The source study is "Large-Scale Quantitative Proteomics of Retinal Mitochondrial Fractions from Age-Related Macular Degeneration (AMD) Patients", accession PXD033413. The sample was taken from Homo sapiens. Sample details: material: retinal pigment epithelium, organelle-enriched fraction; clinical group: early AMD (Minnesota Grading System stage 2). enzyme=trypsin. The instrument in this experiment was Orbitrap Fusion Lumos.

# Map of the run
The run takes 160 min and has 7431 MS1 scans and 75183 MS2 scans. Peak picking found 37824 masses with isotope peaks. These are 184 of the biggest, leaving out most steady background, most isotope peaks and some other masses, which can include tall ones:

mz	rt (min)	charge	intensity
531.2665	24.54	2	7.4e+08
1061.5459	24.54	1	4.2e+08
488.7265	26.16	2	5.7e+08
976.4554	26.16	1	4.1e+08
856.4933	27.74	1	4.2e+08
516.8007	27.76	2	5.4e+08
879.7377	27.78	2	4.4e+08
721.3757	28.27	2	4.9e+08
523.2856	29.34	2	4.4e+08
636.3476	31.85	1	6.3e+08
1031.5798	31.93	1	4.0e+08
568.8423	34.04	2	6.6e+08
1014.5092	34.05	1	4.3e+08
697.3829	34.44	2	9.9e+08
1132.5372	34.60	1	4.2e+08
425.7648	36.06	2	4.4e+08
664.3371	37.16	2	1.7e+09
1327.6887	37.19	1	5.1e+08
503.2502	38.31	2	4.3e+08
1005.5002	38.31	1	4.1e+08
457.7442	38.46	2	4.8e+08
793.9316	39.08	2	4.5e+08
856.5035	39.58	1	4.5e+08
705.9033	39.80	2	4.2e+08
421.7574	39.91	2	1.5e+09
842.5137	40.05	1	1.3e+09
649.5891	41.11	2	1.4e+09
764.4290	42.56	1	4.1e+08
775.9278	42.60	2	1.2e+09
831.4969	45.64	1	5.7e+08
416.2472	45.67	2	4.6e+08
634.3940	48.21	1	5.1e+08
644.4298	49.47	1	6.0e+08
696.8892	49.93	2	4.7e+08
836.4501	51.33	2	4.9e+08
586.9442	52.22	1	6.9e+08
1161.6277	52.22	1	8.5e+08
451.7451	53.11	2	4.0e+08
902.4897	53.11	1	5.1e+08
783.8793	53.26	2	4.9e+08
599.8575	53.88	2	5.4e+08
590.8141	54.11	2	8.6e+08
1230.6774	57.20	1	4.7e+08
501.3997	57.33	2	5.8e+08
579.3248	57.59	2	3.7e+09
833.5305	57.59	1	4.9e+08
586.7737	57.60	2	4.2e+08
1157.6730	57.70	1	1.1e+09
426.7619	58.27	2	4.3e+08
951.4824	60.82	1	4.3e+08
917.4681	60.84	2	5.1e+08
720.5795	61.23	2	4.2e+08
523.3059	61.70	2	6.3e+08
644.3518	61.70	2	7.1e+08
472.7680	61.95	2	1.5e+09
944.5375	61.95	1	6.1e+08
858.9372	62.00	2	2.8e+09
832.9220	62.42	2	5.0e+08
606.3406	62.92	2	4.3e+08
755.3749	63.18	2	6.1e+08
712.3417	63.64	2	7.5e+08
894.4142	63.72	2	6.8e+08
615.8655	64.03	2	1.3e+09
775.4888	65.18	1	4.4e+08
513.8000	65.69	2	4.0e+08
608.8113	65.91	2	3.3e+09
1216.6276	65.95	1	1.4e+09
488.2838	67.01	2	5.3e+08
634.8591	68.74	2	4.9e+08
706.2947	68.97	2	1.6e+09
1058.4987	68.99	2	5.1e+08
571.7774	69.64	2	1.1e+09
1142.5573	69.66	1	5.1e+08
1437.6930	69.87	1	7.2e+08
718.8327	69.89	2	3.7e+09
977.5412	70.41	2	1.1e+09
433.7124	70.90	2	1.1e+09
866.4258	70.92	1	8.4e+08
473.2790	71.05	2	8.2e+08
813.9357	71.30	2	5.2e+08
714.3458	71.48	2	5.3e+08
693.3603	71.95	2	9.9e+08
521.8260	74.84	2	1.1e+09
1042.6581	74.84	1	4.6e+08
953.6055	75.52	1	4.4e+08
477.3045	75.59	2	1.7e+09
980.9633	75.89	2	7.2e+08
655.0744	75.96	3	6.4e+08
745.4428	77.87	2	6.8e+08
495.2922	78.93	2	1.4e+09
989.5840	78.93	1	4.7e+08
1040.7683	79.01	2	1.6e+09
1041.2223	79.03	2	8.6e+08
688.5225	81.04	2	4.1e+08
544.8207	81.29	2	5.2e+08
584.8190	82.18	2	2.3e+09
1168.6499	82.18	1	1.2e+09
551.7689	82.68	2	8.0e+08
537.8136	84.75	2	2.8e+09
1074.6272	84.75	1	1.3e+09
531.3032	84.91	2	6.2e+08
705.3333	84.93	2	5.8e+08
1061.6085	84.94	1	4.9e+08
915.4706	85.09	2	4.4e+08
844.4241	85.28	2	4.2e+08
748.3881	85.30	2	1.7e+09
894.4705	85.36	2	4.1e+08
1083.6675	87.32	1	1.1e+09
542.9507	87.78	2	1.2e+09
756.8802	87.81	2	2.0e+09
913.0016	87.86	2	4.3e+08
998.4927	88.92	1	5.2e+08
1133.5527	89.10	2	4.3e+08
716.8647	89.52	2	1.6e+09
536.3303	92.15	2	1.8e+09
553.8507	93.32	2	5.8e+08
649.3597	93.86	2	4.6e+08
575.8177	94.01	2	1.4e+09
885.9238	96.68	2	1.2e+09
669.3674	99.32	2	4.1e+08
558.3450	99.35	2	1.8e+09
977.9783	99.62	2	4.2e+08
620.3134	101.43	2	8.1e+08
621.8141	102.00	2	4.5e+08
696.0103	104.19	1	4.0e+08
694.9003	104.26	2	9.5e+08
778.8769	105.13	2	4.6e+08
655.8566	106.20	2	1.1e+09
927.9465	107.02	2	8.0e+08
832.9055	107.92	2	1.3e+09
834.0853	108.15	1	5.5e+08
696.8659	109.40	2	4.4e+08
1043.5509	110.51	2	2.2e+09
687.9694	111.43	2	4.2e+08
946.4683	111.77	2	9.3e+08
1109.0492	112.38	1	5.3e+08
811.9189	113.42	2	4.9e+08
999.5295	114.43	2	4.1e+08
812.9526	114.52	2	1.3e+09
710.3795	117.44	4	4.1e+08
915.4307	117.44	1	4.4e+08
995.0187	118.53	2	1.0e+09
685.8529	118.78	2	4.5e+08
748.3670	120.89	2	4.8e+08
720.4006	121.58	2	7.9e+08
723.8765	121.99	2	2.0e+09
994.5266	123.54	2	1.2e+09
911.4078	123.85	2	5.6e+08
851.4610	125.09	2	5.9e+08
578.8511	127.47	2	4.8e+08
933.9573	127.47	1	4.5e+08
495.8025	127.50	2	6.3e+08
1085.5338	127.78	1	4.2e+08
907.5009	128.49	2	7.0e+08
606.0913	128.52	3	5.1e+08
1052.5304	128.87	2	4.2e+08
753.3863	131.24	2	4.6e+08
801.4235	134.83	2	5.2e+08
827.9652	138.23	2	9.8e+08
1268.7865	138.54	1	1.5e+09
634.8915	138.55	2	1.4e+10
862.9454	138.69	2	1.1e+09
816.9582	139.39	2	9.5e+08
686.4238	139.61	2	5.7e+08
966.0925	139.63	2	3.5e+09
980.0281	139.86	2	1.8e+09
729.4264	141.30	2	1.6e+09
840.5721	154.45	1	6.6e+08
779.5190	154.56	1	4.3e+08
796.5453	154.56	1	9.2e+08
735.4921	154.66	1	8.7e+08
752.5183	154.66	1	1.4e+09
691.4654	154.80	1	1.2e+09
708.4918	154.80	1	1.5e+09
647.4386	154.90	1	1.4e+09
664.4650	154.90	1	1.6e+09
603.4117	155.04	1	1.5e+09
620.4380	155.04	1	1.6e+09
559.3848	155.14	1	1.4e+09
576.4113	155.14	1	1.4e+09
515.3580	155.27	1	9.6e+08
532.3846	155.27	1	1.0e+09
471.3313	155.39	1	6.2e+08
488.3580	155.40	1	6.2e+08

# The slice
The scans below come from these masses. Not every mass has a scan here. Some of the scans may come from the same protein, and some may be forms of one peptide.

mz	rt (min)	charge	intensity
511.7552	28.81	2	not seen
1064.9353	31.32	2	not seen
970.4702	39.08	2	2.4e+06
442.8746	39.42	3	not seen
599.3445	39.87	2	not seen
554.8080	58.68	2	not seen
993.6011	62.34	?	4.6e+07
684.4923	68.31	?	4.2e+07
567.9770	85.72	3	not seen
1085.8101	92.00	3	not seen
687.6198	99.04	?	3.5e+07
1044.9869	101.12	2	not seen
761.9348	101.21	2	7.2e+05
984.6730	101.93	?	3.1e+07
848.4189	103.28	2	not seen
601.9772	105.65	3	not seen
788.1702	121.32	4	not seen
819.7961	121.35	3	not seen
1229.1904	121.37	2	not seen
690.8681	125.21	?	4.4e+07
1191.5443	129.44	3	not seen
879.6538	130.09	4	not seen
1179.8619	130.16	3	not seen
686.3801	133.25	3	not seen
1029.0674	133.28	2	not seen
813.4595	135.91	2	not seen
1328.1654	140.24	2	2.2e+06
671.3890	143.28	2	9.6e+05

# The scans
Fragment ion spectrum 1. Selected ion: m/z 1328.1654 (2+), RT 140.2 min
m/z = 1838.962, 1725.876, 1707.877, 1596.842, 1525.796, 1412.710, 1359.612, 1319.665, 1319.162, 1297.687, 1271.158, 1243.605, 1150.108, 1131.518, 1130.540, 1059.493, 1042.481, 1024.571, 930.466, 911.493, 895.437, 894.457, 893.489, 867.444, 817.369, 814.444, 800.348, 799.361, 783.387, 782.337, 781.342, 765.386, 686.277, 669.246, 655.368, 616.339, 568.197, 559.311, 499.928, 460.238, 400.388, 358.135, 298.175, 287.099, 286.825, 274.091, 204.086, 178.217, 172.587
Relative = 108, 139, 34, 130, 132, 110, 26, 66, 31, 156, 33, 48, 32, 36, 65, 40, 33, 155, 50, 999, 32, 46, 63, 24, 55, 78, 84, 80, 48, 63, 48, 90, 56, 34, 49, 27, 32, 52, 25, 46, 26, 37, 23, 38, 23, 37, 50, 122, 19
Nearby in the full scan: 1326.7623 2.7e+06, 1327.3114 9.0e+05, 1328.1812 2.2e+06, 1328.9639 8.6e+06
Marked peaks:
460.238 y4
616.339 y5 +R
814.444 y7 +PT
911.493 y8 +P
1024.571 y9 +L
1297.687 y11 +C(cam)I
1412.710 y12 +D
1525.796 y13 +L
1596.842 y14 +A
1725.876 y15 +E
1838.962 y16 +L
287.099 b3 +DGN
358.135 b4 +A
817.369 b9
930.466 b10 +L
1059.493 b11 +E
1130.540 b12 +A
1243.605 b13 +L
893.489 y8-H2O
894.457 y8-NH3
1707.877 y15-H2O
686.277 b8-H2O
799.361 b9-H2O
800.348 b9-NH3
1042.481 b11-NH3
1319.162 precursor-H2O++
1319.665 precursor-NH3++
Likeliest peptide: DGNASGTTLLEALDC(cam)ILPPTRPTDK
Match probability: 99%

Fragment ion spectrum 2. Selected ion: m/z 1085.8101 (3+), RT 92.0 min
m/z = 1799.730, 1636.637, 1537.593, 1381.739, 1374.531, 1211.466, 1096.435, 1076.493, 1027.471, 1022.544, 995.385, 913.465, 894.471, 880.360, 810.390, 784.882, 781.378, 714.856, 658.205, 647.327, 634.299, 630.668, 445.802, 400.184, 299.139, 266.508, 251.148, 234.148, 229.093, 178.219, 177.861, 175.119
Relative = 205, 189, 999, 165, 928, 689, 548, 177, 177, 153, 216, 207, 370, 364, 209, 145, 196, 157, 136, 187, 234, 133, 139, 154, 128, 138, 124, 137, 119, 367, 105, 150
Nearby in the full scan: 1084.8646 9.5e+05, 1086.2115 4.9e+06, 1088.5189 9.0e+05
Marked peaks:
175.119 y1 +R
634.299 y5
880.360 y7 +MD
995.385 y8 +D
1096.435 y9 +T
1211.466 y10 +D
1374.531 y11 +Y
1537.593 y12 +Y
1636.637 y13 +V
1799.730 y14 +Y
781.378 b7
894.471 b8 +L
647.327 b12++
810.390 b14++ +YY
251.148 internal LH
400.184 internal PSTN
Likeliest peptide: GTKEDLHLPSTNYYVYYDTDMDQAMER
Match probability: 99%

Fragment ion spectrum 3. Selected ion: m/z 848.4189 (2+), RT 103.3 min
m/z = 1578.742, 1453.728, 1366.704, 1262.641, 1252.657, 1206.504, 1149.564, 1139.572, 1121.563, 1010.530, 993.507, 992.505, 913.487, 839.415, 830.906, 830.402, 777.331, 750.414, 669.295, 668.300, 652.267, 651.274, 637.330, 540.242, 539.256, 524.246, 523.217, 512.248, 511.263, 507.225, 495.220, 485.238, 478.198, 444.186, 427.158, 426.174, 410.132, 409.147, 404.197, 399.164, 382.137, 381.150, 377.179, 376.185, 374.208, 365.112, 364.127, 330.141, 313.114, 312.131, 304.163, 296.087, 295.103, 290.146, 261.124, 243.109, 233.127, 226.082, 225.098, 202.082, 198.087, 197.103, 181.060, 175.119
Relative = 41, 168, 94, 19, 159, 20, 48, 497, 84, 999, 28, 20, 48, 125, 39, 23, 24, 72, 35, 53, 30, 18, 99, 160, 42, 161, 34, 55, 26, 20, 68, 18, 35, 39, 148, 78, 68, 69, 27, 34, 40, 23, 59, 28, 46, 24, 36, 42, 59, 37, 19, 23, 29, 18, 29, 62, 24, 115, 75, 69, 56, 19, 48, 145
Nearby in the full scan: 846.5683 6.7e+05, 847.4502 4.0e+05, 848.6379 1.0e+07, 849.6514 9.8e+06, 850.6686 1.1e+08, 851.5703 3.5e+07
Marked peaks:
175.119 y1 +R
290.146 y2 +N(deam)
377.179 y3 +S
524.246 y4 +F
637.330 y5 +I
750.414 y6 +L
1010.530 y8 +PY
1139.572 y9 +E
1252.657 y10 +I
1366.704 y11 +N
1453.728 y12 +S
243.109 b2 +QN
330.141 b3 +S
444.186 b4 +N
507.225 y4-NH3
993.507 y8-NH3
1121.563 y9-H2O
225.098 b2-H2O
226.082 b2-NH3
312.131 b3-H2O
313.114 b3-NH3
426.174 b4-H2O
427.158 b4-NH3
539.256 b5-H2O
540.242 b5-NH3
668.300 b6-H2O
839.415 precursor-H2O++
202.082 internal NS
233.127 internal PY-CO
261.124 internal PY
374.208 internal PYL
Likeliest peptide: QNSNIEPYLIFSN(deam)R
Match probability: 99%

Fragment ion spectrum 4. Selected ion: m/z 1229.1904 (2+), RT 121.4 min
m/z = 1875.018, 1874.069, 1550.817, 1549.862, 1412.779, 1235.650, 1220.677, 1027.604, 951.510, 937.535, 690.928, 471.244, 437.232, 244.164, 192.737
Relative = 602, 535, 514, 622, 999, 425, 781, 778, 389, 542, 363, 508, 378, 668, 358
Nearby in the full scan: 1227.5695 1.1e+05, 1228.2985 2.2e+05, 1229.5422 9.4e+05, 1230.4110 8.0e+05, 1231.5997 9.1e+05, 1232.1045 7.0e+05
Marked peaks:
244.164 y2 +PK
1412.779 y13
1549.862 y14 +H
1874.069 y17 +PVK
937.535 y17++
471.244 b4
951.510 b17++
1027.604 b9-H2O
1220.677 precursor-NH3++
Likeliest peptide: EVIELPVKHPELFEALGIAQPK
Match probability: 90%

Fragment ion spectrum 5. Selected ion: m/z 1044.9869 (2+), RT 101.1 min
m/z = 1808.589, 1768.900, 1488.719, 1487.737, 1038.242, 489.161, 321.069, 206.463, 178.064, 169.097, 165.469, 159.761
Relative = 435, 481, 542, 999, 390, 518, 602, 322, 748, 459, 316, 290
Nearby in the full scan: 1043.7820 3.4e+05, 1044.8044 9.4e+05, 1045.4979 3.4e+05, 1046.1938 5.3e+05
Marked peaks:
1487.737 y13
1768.900 y16 +PAI
321.069 b2 +C(cam)C(cam)
489.161 b4 +PA
169.097 internal PA
Likeliest peptide: C(cam)C(cam)PAIGTLYNTNTLESFK
Match probability: 60%
Other possibilities: something else [40%]

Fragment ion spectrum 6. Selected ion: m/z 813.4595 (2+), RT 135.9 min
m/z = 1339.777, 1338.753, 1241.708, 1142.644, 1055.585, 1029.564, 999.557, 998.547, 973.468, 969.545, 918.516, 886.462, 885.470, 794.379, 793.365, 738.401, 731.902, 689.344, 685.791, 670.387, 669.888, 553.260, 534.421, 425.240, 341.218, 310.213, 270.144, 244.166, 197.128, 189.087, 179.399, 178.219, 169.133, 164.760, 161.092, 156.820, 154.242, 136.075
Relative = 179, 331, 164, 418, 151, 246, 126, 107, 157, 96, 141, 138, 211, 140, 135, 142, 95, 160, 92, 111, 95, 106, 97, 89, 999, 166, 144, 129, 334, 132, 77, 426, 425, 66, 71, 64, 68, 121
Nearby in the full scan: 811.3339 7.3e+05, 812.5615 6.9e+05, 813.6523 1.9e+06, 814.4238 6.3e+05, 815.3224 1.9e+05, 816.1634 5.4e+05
Marked peaks:
244.166 y2 +PK
341.218 y3 +P
1029.564 y9
1142.644 y10 +L
1241.708 y11 +V
669.888 y12++ +P
189.087 b2 +TS
270.144 b3-H2O
161.092 a2
310.213 internal PVL
425.240 internal PVLD
670.387 y12++ iso1
Likeliest peptide: TSVPVLDAELFIPPK
Match probability: 99%

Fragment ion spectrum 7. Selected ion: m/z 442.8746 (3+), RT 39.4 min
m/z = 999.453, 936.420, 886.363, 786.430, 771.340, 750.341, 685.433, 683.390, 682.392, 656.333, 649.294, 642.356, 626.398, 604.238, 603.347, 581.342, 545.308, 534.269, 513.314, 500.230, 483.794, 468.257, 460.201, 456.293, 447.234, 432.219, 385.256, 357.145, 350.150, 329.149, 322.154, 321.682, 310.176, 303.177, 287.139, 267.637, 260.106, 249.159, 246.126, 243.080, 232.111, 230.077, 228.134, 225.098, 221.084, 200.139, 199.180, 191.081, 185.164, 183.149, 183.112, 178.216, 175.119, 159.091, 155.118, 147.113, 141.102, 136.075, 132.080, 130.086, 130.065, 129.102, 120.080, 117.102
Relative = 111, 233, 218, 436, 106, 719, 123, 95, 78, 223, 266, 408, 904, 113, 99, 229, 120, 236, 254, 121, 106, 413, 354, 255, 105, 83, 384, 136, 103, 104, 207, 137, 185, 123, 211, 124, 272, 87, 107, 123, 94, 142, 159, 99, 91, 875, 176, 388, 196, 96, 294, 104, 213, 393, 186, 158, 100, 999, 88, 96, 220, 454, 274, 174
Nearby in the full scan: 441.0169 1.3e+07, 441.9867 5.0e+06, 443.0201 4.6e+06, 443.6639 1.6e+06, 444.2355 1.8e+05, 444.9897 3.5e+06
Marked peaks:
147.113 y1 +K
310.176 y2 +Y
447.234 y3 +H
534.269 y4 +S
267.637 y4++
649.294 y5 +D
750.341 y6 +T
936.420 y7 +W
228.134 b2 +NL
129.102 y1-H2O
130.086 y1-NH3
460.201 y7-NH3++
200.139 a2
136.075 Imm-Y
159.091 Imm-W
Likeliest peptide: NLYWTDSHYK
Match probability: 99%

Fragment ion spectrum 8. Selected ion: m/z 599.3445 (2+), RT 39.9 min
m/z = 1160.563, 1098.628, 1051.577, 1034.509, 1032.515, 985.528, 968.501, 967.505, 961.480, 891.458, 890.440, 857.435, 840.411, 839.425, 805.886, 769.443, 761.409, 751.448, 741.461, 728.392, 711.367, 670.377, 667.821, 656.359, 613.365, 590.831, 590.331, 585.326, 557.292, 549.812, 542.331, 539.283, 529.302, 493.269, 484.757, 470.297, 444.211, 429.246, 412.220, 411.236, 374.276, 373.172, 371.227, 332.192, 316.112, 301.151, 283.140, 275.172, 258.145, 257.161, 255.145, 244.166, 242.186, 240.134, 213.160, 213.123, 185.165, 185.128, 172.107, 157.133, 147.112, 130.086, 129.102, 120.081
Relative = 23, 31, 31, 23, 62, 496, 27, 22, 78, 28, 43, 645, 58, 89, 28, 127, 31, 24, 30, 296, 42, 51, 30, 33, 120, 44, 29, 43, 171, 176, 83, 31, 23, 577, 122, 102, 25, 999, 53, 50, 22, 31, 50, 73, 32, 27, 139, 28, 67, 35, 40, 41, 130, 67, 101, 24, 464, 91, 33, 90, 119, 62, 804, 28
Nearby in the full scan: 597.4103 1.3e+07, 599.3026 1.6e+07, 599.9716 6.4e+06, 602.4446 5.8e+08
Marked peaks:
147.112 y1 +K
275.172 y2 +Q
332.192 y3 +G
429.246 y4 +P
542.331 y5 +L
613.365 y6 +A
728.392 y7 +D
857.435 y8 +E
985.528 y9 +K
493.269 y9++
549.812 y10++ +L
213.160 b2 +VL
470.297 b4 +KE
585.326 b5 +D
656.359 b6 +A
769.443 b7 +L
1051.577 b10 +PGQ
129.102 y1-H2O
130.086 y1-NH3
257.161 y2-H2O
258.145 y2-NH3
411.236 y4-H2O
412.220 y4-NH3
711.367 y7-NH3
839.425 y8-H2O
840.411 y8-NH3
968.501 y9-NH3
484.757 y9-NH3++
185.165 a2
590.831 precursor-NH3++
157.133 internal AL-CO
185.128 internal AL
242.186 internal LK
283.140 internal PGQ
316.112 internal EDA
371.227 internal LKE
373.172 internal KED
444.211 internal KEDA
Likeliest peptide: VLKEDALPGQK
Match probability: 99%

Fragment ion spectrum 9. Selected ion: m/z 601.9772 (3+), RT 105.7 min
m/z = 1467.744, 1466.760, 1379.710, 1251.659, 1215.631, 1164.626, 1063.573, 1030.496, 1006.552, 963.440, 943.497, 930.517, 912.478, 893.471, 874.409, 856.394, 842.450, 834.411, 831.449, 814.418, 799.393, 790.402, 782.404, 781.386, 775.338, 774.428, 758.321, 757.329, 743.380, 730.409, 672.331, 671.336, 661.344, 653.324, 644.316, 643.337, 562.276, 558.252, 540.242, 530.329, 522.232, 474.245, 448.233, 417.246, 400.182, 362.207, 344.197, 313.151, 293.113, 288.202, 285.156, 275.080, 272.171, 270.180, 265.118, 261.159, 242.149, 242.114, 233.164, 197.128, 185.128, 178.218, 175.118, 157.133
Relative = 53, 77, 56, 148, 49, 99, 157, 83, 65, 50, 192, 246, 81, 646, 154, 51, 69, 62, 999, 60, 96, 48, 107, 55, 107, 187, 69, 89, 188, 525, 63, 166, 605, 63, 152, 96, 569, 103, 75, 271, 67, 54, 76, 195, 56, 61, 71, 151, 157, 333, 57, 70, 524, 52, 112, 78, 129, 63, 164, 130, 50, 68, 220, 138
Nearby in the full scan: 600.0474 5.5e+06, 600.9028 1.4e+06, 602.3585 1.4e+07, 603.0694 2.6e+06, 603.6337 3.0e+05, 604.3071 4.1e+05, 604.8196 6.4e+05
Marked peaks:
175.118 y1 +R
288.202 y2 +L
448.233 y3 +C(cam)
562.276 y4 +N
661.344 y5 +V
774.428 y6 +L
831.449 y7 +G
930.517 y8 +V
185.128 b2 +AI
775.338 b8
874.409 b9 +V
1030.496 b11 +VG
644.316 y5-NH3
814.418 y7-NH3
757.329 b8-H2O
856.394 b9-H2O
157.133 a2
270.180 internal VGL
275.080 internal NC(cam)
Likeliest peptide: AINC(cam)ATSGVVGLVNC(cam)LR
Match probability: 99%
Probable co-eluting peptide: AAVPSGASTGIYEALELR, 3+, precursor 602.32. Ions: b3 242.149, y3 417.246, y4 530.329, y6 730.409, b10 799.393, y7 893.471, b11 912.478, y8 1006.552, y9 1063.573, y10 1164.626, y11 1251.659, y13 1379.710

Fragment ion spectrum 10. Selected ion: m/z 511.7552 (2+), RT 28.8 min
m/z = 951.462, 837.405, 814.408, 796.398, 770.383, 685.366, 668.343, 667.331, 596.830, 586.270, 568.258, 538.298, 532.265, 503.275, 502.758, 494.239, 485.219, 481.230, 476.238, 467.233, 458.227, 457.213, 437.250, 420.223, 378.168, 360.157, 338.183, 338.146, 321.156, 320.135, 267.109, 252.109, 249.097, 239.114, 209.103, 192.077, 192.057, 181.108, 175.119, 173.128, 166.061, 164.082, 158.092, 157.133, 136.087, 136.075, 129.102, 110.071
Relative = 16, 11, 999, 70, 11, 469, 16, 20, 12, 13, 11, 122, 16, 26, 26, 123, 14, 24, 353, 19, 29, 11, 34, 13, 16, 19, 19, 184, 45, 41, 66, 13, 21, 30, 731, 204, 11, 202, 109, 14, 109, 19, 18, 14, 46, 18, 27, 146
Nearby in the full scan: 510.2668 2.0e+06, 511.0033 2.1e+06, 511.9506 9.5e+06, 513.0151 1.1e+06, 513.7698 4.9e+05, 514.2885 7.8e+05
Marked peaks:
175.119 y1 +R
338.183 y2 +Y
437.250 y3 +V
538.298 y4 +T
685.366 y5 +F
814.408 y6 +E
951.462 y7 +H
476.238 y7++
209.103 b2 +AH
338.146 b3 +E
485.219 b4 +F
158.092 y1-NH3
321.156 y2-NH3
420.223 y3-NH3
668.343 y5-NH3
796.398 y6-H2O
467.233 y7-H2O++
320.135 b3-H2O
181.108 a2
239.114 internal HE-CO
249.097 internal HE-H2O
267.109 internal HE
360.157 internal EFT-H2O
378.168 internal EFT
110.071 Imm-H
136.075 Imm-Y
Likeliest peptide: AHEFTVYR
Match probability: 99%

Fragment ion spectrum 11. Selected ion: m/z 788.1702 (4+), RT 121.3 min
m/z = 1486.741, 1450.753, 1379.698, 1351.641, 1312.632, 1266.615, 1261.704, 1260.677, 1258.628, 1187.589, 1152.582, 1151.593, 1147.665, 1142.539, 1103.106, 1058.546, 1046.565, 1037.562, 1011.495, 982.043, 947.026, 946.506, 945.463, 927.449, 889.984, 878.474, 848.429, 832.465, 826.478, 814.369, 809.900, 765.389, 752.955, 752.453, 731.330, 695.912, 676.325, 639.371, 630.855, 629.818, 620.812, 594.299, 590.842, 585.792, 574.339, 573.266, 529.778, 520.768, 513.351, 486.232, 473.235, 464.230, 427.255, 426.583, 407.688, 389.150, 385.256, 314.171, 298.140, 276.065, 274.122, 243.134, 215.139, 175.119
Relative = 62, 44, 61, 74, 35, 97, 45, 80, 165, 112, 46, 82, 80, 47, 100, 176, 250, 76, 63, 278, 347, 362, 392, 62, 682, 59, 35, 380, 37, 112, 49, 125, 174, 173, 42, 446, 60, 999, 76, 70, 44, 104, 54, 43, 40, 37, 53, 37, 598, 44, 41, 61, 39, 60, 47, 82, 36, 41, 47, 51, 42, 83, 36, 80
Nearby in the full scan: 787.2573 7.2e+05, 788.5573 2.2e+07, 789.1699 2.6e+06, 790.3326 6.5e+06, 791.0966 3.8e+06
Marked peaks:
175.119 y1 +R
385.256 y3 +PL
513.351 y4 +K
826.478 y7 +PTD
590.842 y10++ +PTR
639.371 y11++ +P
426.583 y11+++
695.912 y12++ +L
752.453 y13++ +I
832.465 y14++ +C(cam)
889.984 y15++ +D
982.043 y17++ +AL
1046.565 y18++ +E
1103.106 y19++ +L
486.232 b5
573.266 b6 +S
731.330 b8 +GT
945.463 b10 +TL
473.235 b10++
1058.546 b11 +L
529.778 b11++
1187.589 b12 +E
594.299 b12++
1258.628 b13 +A
629.818 b13++
1486.741 b15 +LD
630.855 y11-NH3++
1037.562 y18-H2O++
814.369 b9-H2O
407.688 b9-H2O++
927.449 b10-H2O
464.230 b10-H2O++
520.768 b11-H2O++
620.812 b13-H2O++
215.139 internal TL
243.134 internal LE
274.122 internal C(cam)I
276.065 internal DC(cam)
314.171 internal LEA
389.150 internal LDC(cam)
427.255 internal LLEA
752.955 y13++ iso1
Likeliest peptide: KDGNASGTTLLEALDC(cam)ILPPTRPTDKPLR
Match probability: 99%

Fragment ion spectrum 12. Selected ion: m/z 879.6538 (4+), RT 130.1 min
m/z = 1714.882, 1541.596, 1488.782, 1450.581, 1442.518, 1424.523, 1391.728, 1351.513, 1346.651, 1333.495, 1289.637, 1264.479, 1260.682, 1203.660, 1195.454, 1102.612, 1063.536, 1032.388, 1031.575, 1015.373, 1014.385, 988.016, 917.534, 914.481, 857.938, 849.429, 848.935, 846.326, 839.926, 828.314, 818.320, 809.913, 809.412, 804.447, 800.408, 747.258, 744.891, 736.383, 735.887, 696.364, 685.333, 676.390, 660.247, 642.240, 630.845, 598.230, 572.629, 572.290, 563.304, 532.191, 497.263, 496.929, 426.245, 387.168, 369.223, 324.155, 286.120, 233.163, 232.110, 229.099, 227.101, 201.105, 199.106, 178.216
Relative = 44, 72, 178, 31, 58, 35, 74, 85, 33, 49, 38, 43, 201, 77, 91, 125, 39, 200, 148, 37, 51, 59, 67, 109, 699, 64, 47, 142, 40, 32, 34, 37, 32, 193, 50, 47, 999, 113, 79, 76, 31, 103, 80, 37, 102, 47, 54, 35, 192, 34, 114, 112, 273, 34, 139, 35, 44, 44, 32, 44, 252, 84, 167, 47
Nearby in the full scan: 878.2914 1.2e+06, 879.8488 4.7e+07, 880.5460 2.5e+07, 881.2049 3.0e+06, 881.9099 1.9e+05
Marked peaks:
369.223 y3 +PPR
426.245 y4 +G
563.304 y5 +H
676.390 y6 +L
804.447 y7 +Q
917.534 y8 +I
1031.575 y9 +N
1102.612 y10 +A
1203.660 y11 +T
1260.682 y12 +G
630.845 y12++
1391.728 y13 +M
696.364 y13++
1488.782 y14 +P
744.891 y14++
496.929 y14+++
809.412 y15++ +E
1714.882 y16 +P
857.938 y16++
572.290 y16+++
914.481 y17++ +L
988.016 y18++ +F
532.191 b5
660.247 b6 +Q
846.326 b7 +W
1032.388 b9 +GE
1195.454 b10 +Y
1442.518 b12 +SC(cam)
1541.596 b13 +V
735.887 y14-H2O++
736.383 y14-NH3++
800.408 y15-H2O++
848.935 y16-H2O++
849.429 y16-NH3++
642.240 b6-H2O
828.314 b7-H2O
1014.385 b9-H2O
1015.373 b9-NH3
1264.479 b11-H2O
199.106 internal PE-CO
201.105 internal PM-CO
227.101 internal PE
229.099 internal PM
286.120 internal PMG
324.155 internal PEP
387.168 internal PMGT
497.263 y14+++ iso1
572.629 y16+++ iso1
809.913 y15++ iso1
Likeliest peptide: VDSDDQWGEYSC(cam)VFLPEPMGTANIQLHGPPR
Match probability: 99%

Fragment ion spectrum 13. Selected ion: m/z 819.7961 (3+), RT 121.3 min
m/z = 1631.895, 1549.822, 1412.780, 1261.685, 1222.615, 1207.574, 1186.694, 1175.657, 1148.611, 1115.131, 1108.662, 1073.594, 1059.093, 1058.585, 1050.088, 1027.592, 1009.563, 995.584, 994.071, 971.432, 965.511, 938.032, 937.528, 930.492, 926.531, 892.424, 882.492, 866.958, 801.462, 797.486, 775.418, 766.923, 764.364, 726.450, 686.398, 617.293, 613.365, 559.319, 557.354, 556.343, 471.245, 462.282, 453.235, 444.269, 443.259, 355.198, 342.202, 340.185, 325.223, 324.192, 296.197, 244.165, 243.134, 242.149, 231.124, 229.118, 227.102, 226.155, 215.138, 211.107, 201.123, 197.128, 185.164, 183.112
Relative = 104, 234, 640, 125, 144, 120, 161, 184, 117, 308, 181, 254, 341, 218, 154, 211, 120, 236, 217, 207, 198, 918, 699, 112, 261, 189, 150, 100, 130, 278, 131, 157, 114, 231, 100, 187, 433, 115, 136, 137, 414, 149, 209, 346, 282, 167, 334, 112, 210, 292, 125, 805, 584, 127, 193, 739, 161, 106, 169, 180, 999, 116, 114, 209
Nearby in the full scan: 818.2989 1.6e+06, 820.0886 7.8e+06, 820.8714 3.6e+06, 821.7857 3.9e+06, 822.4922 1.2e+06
The same neutral mass as scan 4, in a different charge state and at about the same time. The peaks in common include scan 4's b4, y2, y13 and y17++.
Marked peaks:
244.165 y2 +PK
443.259 y4 +AQ
556.343 y5 +I
613.365 y6 +G
726.450 y7 +L
797.486 y8 +A
926.531 y9 +E
1073.594 y10 +F
1186.694 y11 +L
1412.780 y13 +PE
1549.822 y14 +H
775.418 y14++
937.528 y17++ +PVK
994.071 y18++ +L
1058.585 y19++ +E
1115.131 y20++ +I
229.118 b2 +EV
342.202 b3 +I
471.245 b4 +E
226.155 y2-H2O
355.198 y3-NH3
1050.088 y19-NH3++
211.107 b2-H2O
324.192 b3-H2O
453.235 b4-H2O
1027.592 b9-H2O
201.123 a2
197.128 internal PV
215.138 internal IE-CO
227.102 internal PE
242.149 internal ALG
243.134 internal IE
325.223 internal PVK
340.185 internal ELP
462.282 internal PVKH
938.032 y17++ iso1
1059.093 y19++ iso1
Likeliest peptide: EVIELPVKHPELFEALGIAQPK
Match probability: 99%

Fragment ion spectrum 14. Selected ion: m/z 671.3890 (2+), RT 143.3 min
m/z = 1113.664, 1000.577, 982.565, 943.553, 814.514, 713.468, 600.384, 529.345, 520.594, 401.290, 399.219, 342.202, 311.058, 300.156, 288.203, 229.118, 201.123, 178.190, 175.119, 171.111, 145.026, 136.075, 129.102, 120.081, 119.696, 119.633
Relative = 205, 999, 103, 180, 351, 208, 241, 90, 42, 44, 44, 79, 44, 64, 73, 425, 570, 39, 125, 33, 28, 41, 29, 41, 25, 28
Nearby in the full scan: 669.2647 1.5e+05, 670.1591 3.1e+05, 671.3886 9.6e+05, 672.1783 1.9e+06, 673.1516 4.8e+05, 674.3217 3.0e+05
Marked peaks:
175.119 y1 +R
288.203 y2 +I
401.290 y3 +L
529.345 y4 +Q
600.384 y5 +A
713.468 y6 +L
814.514 y7 +T
943.553 y8 +E
1000.577 y9 +G
1113.664 y10 +L
229.118 b2 +DL
342.202 b3 +L
399.219 b4 +G
982.565 y9-H2O
201.123 a2
171.111 internal LG
300.156 internal LGE
Likeliest peptide: DLLGETLAQLIR
Match probability: 99%

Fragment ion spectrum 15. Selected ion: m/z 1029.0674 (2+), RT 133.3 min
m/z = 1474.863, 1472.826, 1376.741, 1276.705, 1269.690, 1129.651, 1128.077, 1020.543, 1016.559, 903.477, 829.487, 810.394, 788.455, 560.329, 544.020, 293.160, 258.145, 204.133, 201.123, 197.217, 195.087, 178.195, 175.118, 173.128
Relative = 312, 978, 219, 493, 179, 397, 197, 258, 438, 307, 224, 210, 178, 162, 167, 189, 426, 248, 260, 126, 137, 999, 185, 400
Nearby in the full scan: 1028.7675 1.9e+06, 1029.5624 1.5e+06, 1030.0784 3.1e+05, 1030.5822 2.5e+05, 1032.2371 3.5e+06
Marked peaks:
204.133 y2 +GK
788.455 y7
903.477 y8 +D
1016.559 y9 +L
1129.651 y10 +L
1276.705 y11 +F
1472.826 y13 +PV
201.123 b2 +TV
258.145 b3 +G
1269.690 b12
173.128 a2
1020.543 precursor-NH3++
Likeliest peptide: TVGVNNPVFLLDEVDKLGK
Match probability: 99%

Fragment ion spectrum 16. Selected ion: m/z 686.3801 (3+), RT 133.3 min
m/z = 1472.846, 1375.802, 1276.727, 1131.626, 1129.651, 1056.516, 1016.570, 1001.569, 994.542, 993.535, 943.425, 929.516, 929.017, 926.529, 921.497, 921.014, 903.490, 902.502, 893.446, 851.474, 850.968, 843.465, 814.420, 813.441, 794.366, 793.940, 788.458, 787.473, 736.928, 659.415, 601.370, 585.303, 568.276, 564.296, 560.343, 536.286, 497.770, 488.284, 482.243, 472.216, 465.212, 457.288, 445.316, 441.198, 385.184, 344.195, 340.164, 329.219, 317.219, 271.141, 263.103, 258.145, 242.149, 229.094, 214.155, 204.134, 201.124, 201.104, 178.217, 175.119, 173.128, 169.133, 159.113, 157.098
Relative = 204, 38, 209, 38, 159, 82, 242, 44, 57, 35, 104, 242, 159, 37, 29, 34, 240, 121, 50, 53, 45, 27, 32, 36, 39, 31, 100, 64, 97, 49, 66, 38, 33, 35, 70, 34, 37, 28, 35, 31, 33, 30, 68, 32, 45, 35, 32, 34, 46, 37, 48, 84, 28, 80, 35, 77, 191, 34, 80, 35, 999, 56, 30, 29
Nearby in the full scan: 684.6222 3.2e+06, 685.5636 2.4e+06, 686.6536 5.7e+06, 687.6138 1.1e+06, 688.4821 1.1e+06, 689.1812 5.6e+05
The same neutral mass as scan 15, at another charge and at about the same time. Shared peaks include scan 15's b3, y2, y7, y8, y9, y10, y11 and y13.
Marked peaks:
204.134 y2 +GK
317.219 y3 +L
159.113 y3++
445.316 y4 +K
560.343 y5 +D
659.415 y6 +V
788.458 y7 +E
903.490 y8 +D
1016.570 y9 +L
1129.651 y10 +L
1276.727 y11 +F
1375.802 y12 +V
1472.846 y13 +P
736.928 y13++
793.940 y14++ +N
850.968 y15++ +N
929.017 y17++ +GV
201.124 b2 +TV
258.145 b3 +G
585.303 b6 +VNN
568.276 b6-NH3
173.128 a2
157.098 internal VG
229.094 internal NN
271.141 internal GVN
385.184 internal GVNN
851.474 y15++ iso1
929.516 y17++ iso1
Likeliest peptide: TVGVNNPVFLLDEVDKLGK
Match probability: 99%

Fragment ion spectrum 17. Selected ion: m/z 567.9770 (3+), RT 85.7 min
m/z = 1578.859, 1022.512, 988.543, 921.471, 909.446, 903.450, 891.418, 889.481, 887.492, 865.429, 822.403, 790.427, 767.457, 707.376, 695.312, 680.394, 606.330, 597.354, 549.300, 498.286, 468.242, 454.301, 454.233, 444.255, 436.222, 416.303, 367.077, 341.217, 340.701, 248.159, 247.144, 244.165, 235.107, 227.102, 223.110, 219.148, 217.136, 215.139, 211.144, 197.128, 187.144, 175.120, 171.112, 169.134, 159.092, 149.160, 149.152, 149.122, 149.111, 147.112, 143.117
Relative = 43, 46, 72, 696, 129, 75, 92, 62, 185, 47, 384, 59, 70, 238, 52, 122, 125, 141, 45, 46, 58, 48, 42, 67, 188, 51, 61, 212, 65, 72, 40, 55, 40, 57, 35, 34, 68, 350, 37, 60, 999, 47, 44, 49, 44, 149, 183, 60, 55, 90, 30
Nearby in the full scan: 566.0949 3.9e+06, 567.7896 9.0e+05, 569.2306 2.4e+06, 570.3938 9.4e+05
Marked peaks:
147.112 y1 +K
244.165 y2 +P
341.217 y3 +P
171.112 y3++
454.301 y4 +I
680.394 y6 +PE
340.701 y6++
695.312 b5
909.446 b7 +LT
Likeliest peptide: YYRPDLTIPEIPPK
Match probability: 90%

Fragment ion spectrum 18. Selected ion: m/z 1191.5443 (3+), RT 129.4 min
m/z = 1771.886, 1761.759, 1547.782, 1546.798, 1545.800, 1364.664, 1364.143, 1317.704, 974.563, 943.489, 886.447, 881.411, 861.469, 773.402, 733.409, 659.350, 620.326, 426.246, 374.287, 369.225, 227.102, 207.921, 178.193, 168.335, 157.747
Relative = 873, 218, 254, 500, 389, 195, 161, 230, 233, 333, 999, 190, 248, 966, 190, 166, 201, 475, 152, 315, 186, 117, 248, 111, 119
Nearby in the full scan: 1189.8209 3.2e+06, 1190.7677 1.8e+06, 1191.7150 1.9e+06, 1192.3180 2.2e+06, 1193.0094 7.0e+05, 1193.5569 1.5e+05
Marked peaks:
369.225 y3 +PPR
426.246 y4 +G
620.326 y5 +H(cam)
733.409 y6 +L
861.469 y7 +Q
974.563 y8 +I
1317.704 y12
659.350 y12++
1545.800 y14 +PM
773.402 y14++
1771.886 y16 +PE
886.447 y16++
1364.143 y24++
227.102 internal PE
1546.798 y14 iso1
Likeliest peptide: VDSDDQWGEYSC(cam)VFLPEPMGTANIQLH(cam)GPPR
Match probability: 40%
Other possibilities: something else [60%]

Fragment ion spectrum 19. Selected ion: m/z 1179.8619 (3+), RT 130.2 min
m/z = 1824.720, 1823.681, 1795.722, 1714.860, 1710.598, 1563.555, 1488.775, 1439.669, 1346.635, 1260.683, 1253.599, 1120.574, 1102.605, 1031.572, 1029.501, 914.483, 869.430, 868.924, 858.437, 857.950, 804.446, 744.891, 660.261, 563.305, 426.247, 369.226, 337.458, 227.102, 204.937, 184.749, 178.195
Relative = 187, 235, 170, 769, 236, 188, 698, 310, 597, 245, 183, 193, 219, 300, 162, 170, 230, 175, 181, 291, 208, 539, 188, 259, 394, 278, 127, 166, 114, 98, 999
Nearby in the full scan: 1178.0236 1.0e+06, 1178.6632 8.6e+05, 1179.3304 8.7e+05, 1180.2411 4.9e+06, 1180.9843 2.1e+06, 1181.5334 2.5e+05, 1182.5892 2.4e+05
Marked peaks:
369.226 y3 +PPR
426.247 y4 +G
563.305 y5 +H
804.446 y7 +QL
1031.572 y9 +NI
1102.605 y10 +A
1260.683 y12 +GT
1488.775 y14 +PM
744.891 y14++
1714.860 y16 +PE
857.950 y16++
914.483 y17++ +L
1346.635 y24++
1439.669 y25++ +W
1563.555 b13
227.102 internal PE
Likeliest peptide: VDSDDQWGEYSC(cam)VFLPEPMGTANIQLHGPPR with a sodium ion in place of a proton (+21.982 Da) (unlocalised)
Match probability: 40%
Other possibilities: something else [60%]

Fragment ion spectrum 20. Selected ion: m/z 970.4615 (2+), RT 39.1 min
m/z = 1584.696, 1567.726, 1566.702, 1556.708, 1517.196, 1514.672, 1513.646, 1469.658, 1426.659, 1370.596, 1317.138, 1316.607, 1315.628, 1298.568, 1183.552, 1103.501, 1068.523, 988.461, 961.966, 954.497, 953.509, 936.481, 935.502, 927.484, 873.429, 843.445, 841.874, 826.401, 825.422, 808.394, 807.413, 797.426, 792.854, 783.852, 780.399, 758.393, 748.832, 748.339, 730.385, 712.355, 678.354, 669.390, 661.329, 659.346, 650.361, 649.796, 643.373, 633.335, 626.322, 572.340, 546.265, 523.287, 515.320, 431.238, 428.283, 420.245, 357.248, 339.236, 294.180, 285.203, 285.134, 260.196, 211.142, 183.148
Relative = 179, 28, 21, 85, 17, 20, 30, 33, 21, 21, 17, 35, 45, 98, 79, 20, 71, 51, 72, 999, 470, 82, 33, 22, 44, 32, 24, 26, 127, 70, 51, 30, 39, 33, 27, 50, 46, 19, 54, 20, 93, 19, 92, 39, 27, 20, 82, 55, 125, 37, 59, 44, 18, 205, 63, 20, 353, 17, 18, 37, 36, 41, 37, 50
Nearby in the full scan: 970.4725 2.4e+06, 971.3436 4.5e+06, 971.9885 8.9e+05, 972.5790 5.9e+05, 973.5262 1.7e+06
Marked peaks:
807.413 b6
1068.523 b8 +FN
1316.607 b10 +M(ox)T
808.394 y7-CH4SO
936.481 b7-H2O
649.796 b10-H2O++
Likeliest peptide: KMLYRDFNM(ox)TGWAYK
Match probability: 90%

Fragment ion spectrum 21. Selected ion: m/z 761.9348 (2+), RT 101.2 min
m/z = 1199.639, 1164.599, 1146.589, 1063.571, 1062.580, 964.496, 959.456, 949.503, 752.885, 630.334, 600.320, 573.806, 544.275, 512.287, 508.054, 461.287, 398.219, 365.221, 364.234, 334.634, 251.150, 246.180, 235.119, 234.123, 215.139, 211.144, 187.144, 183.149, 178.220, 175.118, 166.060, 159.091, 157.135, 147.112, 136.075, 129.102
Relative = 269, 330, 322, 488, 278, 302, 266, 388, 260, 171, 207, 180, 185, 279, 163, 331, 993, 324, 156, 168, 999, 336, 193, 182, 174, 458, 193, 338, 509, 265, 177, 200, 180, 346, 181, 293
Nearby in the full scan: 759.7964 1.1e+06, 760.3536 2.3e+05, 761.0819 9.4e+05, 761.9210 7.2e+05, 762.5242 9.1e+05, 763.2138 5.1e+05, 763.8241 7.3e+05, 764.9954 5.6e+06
Marked peaks:
147.112 y1 +K
246.180 y2 +V
949.503 y9
1062.580 y10 +L
1199.639 y11 +H
600.320 y11++
211.144 b2 +PI
461.287 b4 +LH
964.496 b9
1063.571 b10 +V
1164.599 b11 +T
129.102 y1-H2O
1146.589 b11-H2O
573.806 b11-H2O++
630.334 b12-H2O++
183.149 a2
187.144 internal TI-CO
215.139 internal TI
251.150 internal LH
364.234 internal ILH
Likeliest peptide: PILHLSGMDVTIVK
Match probability: 99%

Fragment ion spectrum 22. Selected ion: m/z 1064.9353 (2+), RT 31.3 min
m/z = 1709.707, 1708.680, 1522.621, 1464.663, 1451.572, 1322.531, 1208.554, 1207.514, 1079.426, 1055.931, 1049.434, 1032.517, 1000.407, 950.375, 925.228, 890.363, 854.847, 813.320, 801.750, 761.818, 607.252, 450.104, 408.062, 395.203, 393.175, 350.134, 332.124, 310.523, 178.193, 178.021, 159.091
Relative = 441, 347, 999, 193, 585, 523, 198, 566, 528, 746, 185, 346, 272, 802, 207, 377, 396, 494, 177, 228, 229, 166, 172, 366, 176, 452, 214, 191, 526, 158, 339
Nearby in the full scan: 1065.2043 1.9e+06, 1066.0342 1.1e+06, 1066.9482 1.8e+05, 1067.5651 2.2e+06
Marked peaks:
395.203 y3 +YGR
813.320 y6 +C(cam)EE
950.375 y7 +H
1079.426 y8 +E
1207.514 y9 +K
1322.531 y10 +D
1451.572 y11 +E
1522.621 y12 +A
761.818 y12++
1708.680 y13 +W
854.847 y13++
890.363 y14++ +A
1000.407 y16++ +GY
350.134 b3 +EGY
607.252 b5 +AW
332.124 b3-H2O
1055.931 precursor-H2O++
159.091 Imm-W
Likeliest peptide: EGYAWAEDKEHC(cam)EEYGR
Match probability: 99%

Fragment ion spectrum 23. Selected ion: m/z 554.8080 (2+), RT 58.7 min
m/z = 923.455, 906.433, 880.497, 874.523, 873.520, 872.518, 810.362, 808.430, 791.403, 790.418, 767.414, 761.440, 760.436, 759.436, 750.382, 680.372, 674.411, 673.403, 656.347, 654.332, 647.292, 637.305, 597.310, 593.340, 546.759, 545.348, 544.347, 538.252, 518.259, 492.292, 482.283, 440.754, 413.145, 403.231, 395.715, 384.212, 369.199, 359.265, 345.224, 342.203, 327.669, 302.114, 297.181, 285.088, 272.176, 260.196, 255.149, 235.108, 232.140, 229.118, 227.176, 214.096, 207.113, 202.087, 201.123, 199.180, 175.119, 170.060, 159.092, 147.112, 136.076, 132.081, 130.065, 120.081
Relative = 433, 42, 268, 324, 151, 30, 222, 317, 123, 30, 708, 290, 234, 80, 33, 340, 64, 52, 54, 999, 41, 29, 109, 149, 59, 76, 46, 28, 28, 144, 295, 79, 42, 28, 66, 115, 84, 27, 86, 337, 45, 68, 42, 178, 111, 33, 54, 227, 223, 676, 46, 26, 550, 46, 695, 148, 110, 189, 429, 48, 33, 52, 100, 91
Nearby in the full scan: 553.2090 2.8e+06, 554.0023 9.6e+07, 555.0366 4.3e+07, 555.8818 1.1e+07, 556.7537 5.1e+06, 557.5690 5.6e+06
Marked peaks:
175.119 y1 +R
232.140 y2 +G
369.199 y3 +H
482.283 y4 +I
597.310 y5 +D
654.332 y6 +G
327.669 y6++
767.414 y7 +I
384.212 y7++
880.497 y8 +L
440.754 y8++
229.118 b2 +DL
342.203 b3 +L
637.305 y6-NH3
750.382 y7-NH3
201.123 a2
199.180 internal LL-CO
227.176 internal LL
Likeliest peptide: DLLIGDIHGR
Match probability: 99%
Probable co-eluting peptide: SFLSQGQVLK, 2+, precursor 553.81. Ions: y1 147.112, b2 235.108, y2 260.196, y3 359.265, y5 544.347, y7 759.436, y8 872.518

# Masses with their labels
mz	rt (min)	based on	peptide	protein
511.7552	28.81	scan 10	AHEFTVYR	NCLN
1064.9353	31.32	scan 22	EGYAWAEDKEHC(cam)EEYGR	RTCB
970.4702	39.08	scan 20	KMLYRDFNM(ox)TGWAYK	PPM1H
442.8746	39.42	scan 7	NLYWTDSHYK	LRP2
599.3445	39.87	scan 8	VLKEDALPGQK	BSG
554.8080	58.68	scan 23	DLLIGDIHGR	LRP2
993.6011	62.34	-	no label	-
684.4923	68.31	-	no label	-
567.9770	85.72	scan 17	YYRPDLTIPEIPPK	UQCC6
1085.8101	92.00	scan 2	GTKEDLHLPSTNYYVYYDTDMDQAMER	RETSAT
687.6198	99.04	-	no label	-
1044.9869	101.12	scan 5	C(cam)C(cam)PAIGTLYNTNTLESFK (uncertain)	ATG7, if the peptide is right
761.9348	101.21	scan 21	PILHLSGMDVTIVK	AGK
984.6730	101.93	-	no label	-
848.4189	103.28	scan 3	QNSNIEPYLIFSN(deam)R	LRP2
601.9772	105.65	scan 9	AINC(cam)ATSGVVGLVNC(cam)LR	FASN
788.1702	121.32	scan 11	KDGNASGTTLLEALDC(cam)ILPPTRPTDKPLR	EEF1A1 (or a close relative)
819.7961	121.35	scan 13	EVIELPVKHPELFEALGIAQPK	PSMC5
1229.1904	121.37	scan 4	EVIELPVKHPELFEALGIAQPK	PSMC5
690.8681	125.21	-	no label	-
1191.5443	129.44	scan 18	VDSDDQWGEYSC(cam)VFLPEPMGTANIQLH(cam)GPPR (only a guess)	BSG, if the peptide is right
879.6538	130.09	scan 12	VDSDDQWGEYSC(cam)VFLPEPMGTANIQLHGPPR	BSG
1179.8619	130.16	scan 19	VDSDDQWGEYSC(cam)VFLPEPMGTANIQLHGPPR with a sodium ion in place of a proton (+21.982 Da); the site is not settled (only a guess)	BSG, if the peptide is right
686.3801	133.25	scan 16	TVGVNNPVFLLDEVDKLGK	LONP2
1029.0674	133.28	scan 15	TVGVNNPVFLLDEVDKLGK	LONP2
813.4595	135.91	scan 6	TSVPVLDAELFIPPK	ELP1
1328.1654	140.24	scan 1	DGNASGTTLLEALDC(cam)ILPPTRPTDK	EEF1A1 (or a close relative)
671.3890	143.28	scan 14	DLLGETLAQLIR	GGT5

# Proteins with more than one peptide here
- Scans 1 and 11: 2 peptides of Elongation factor 1-alpha 1 (EEF1A1, P68104). These scans cover residues 219-247 of its 462 residues. Each could also come from a close relative.
- Scans 3, 7 and 23: 3 peptides of Low-density lipoprotein receptor-related protein 2 (LRP2, P98164). These scans cover residues 403-412, 797-806 and 3193-3206 of its 4655 residues.
- Scans 8 and 12: 2 peptides of Basigin (BSG, P35613). These scans cover residues 177-187 and 192-222 of its 385 residues. Scans 18 and 19 may belong here too.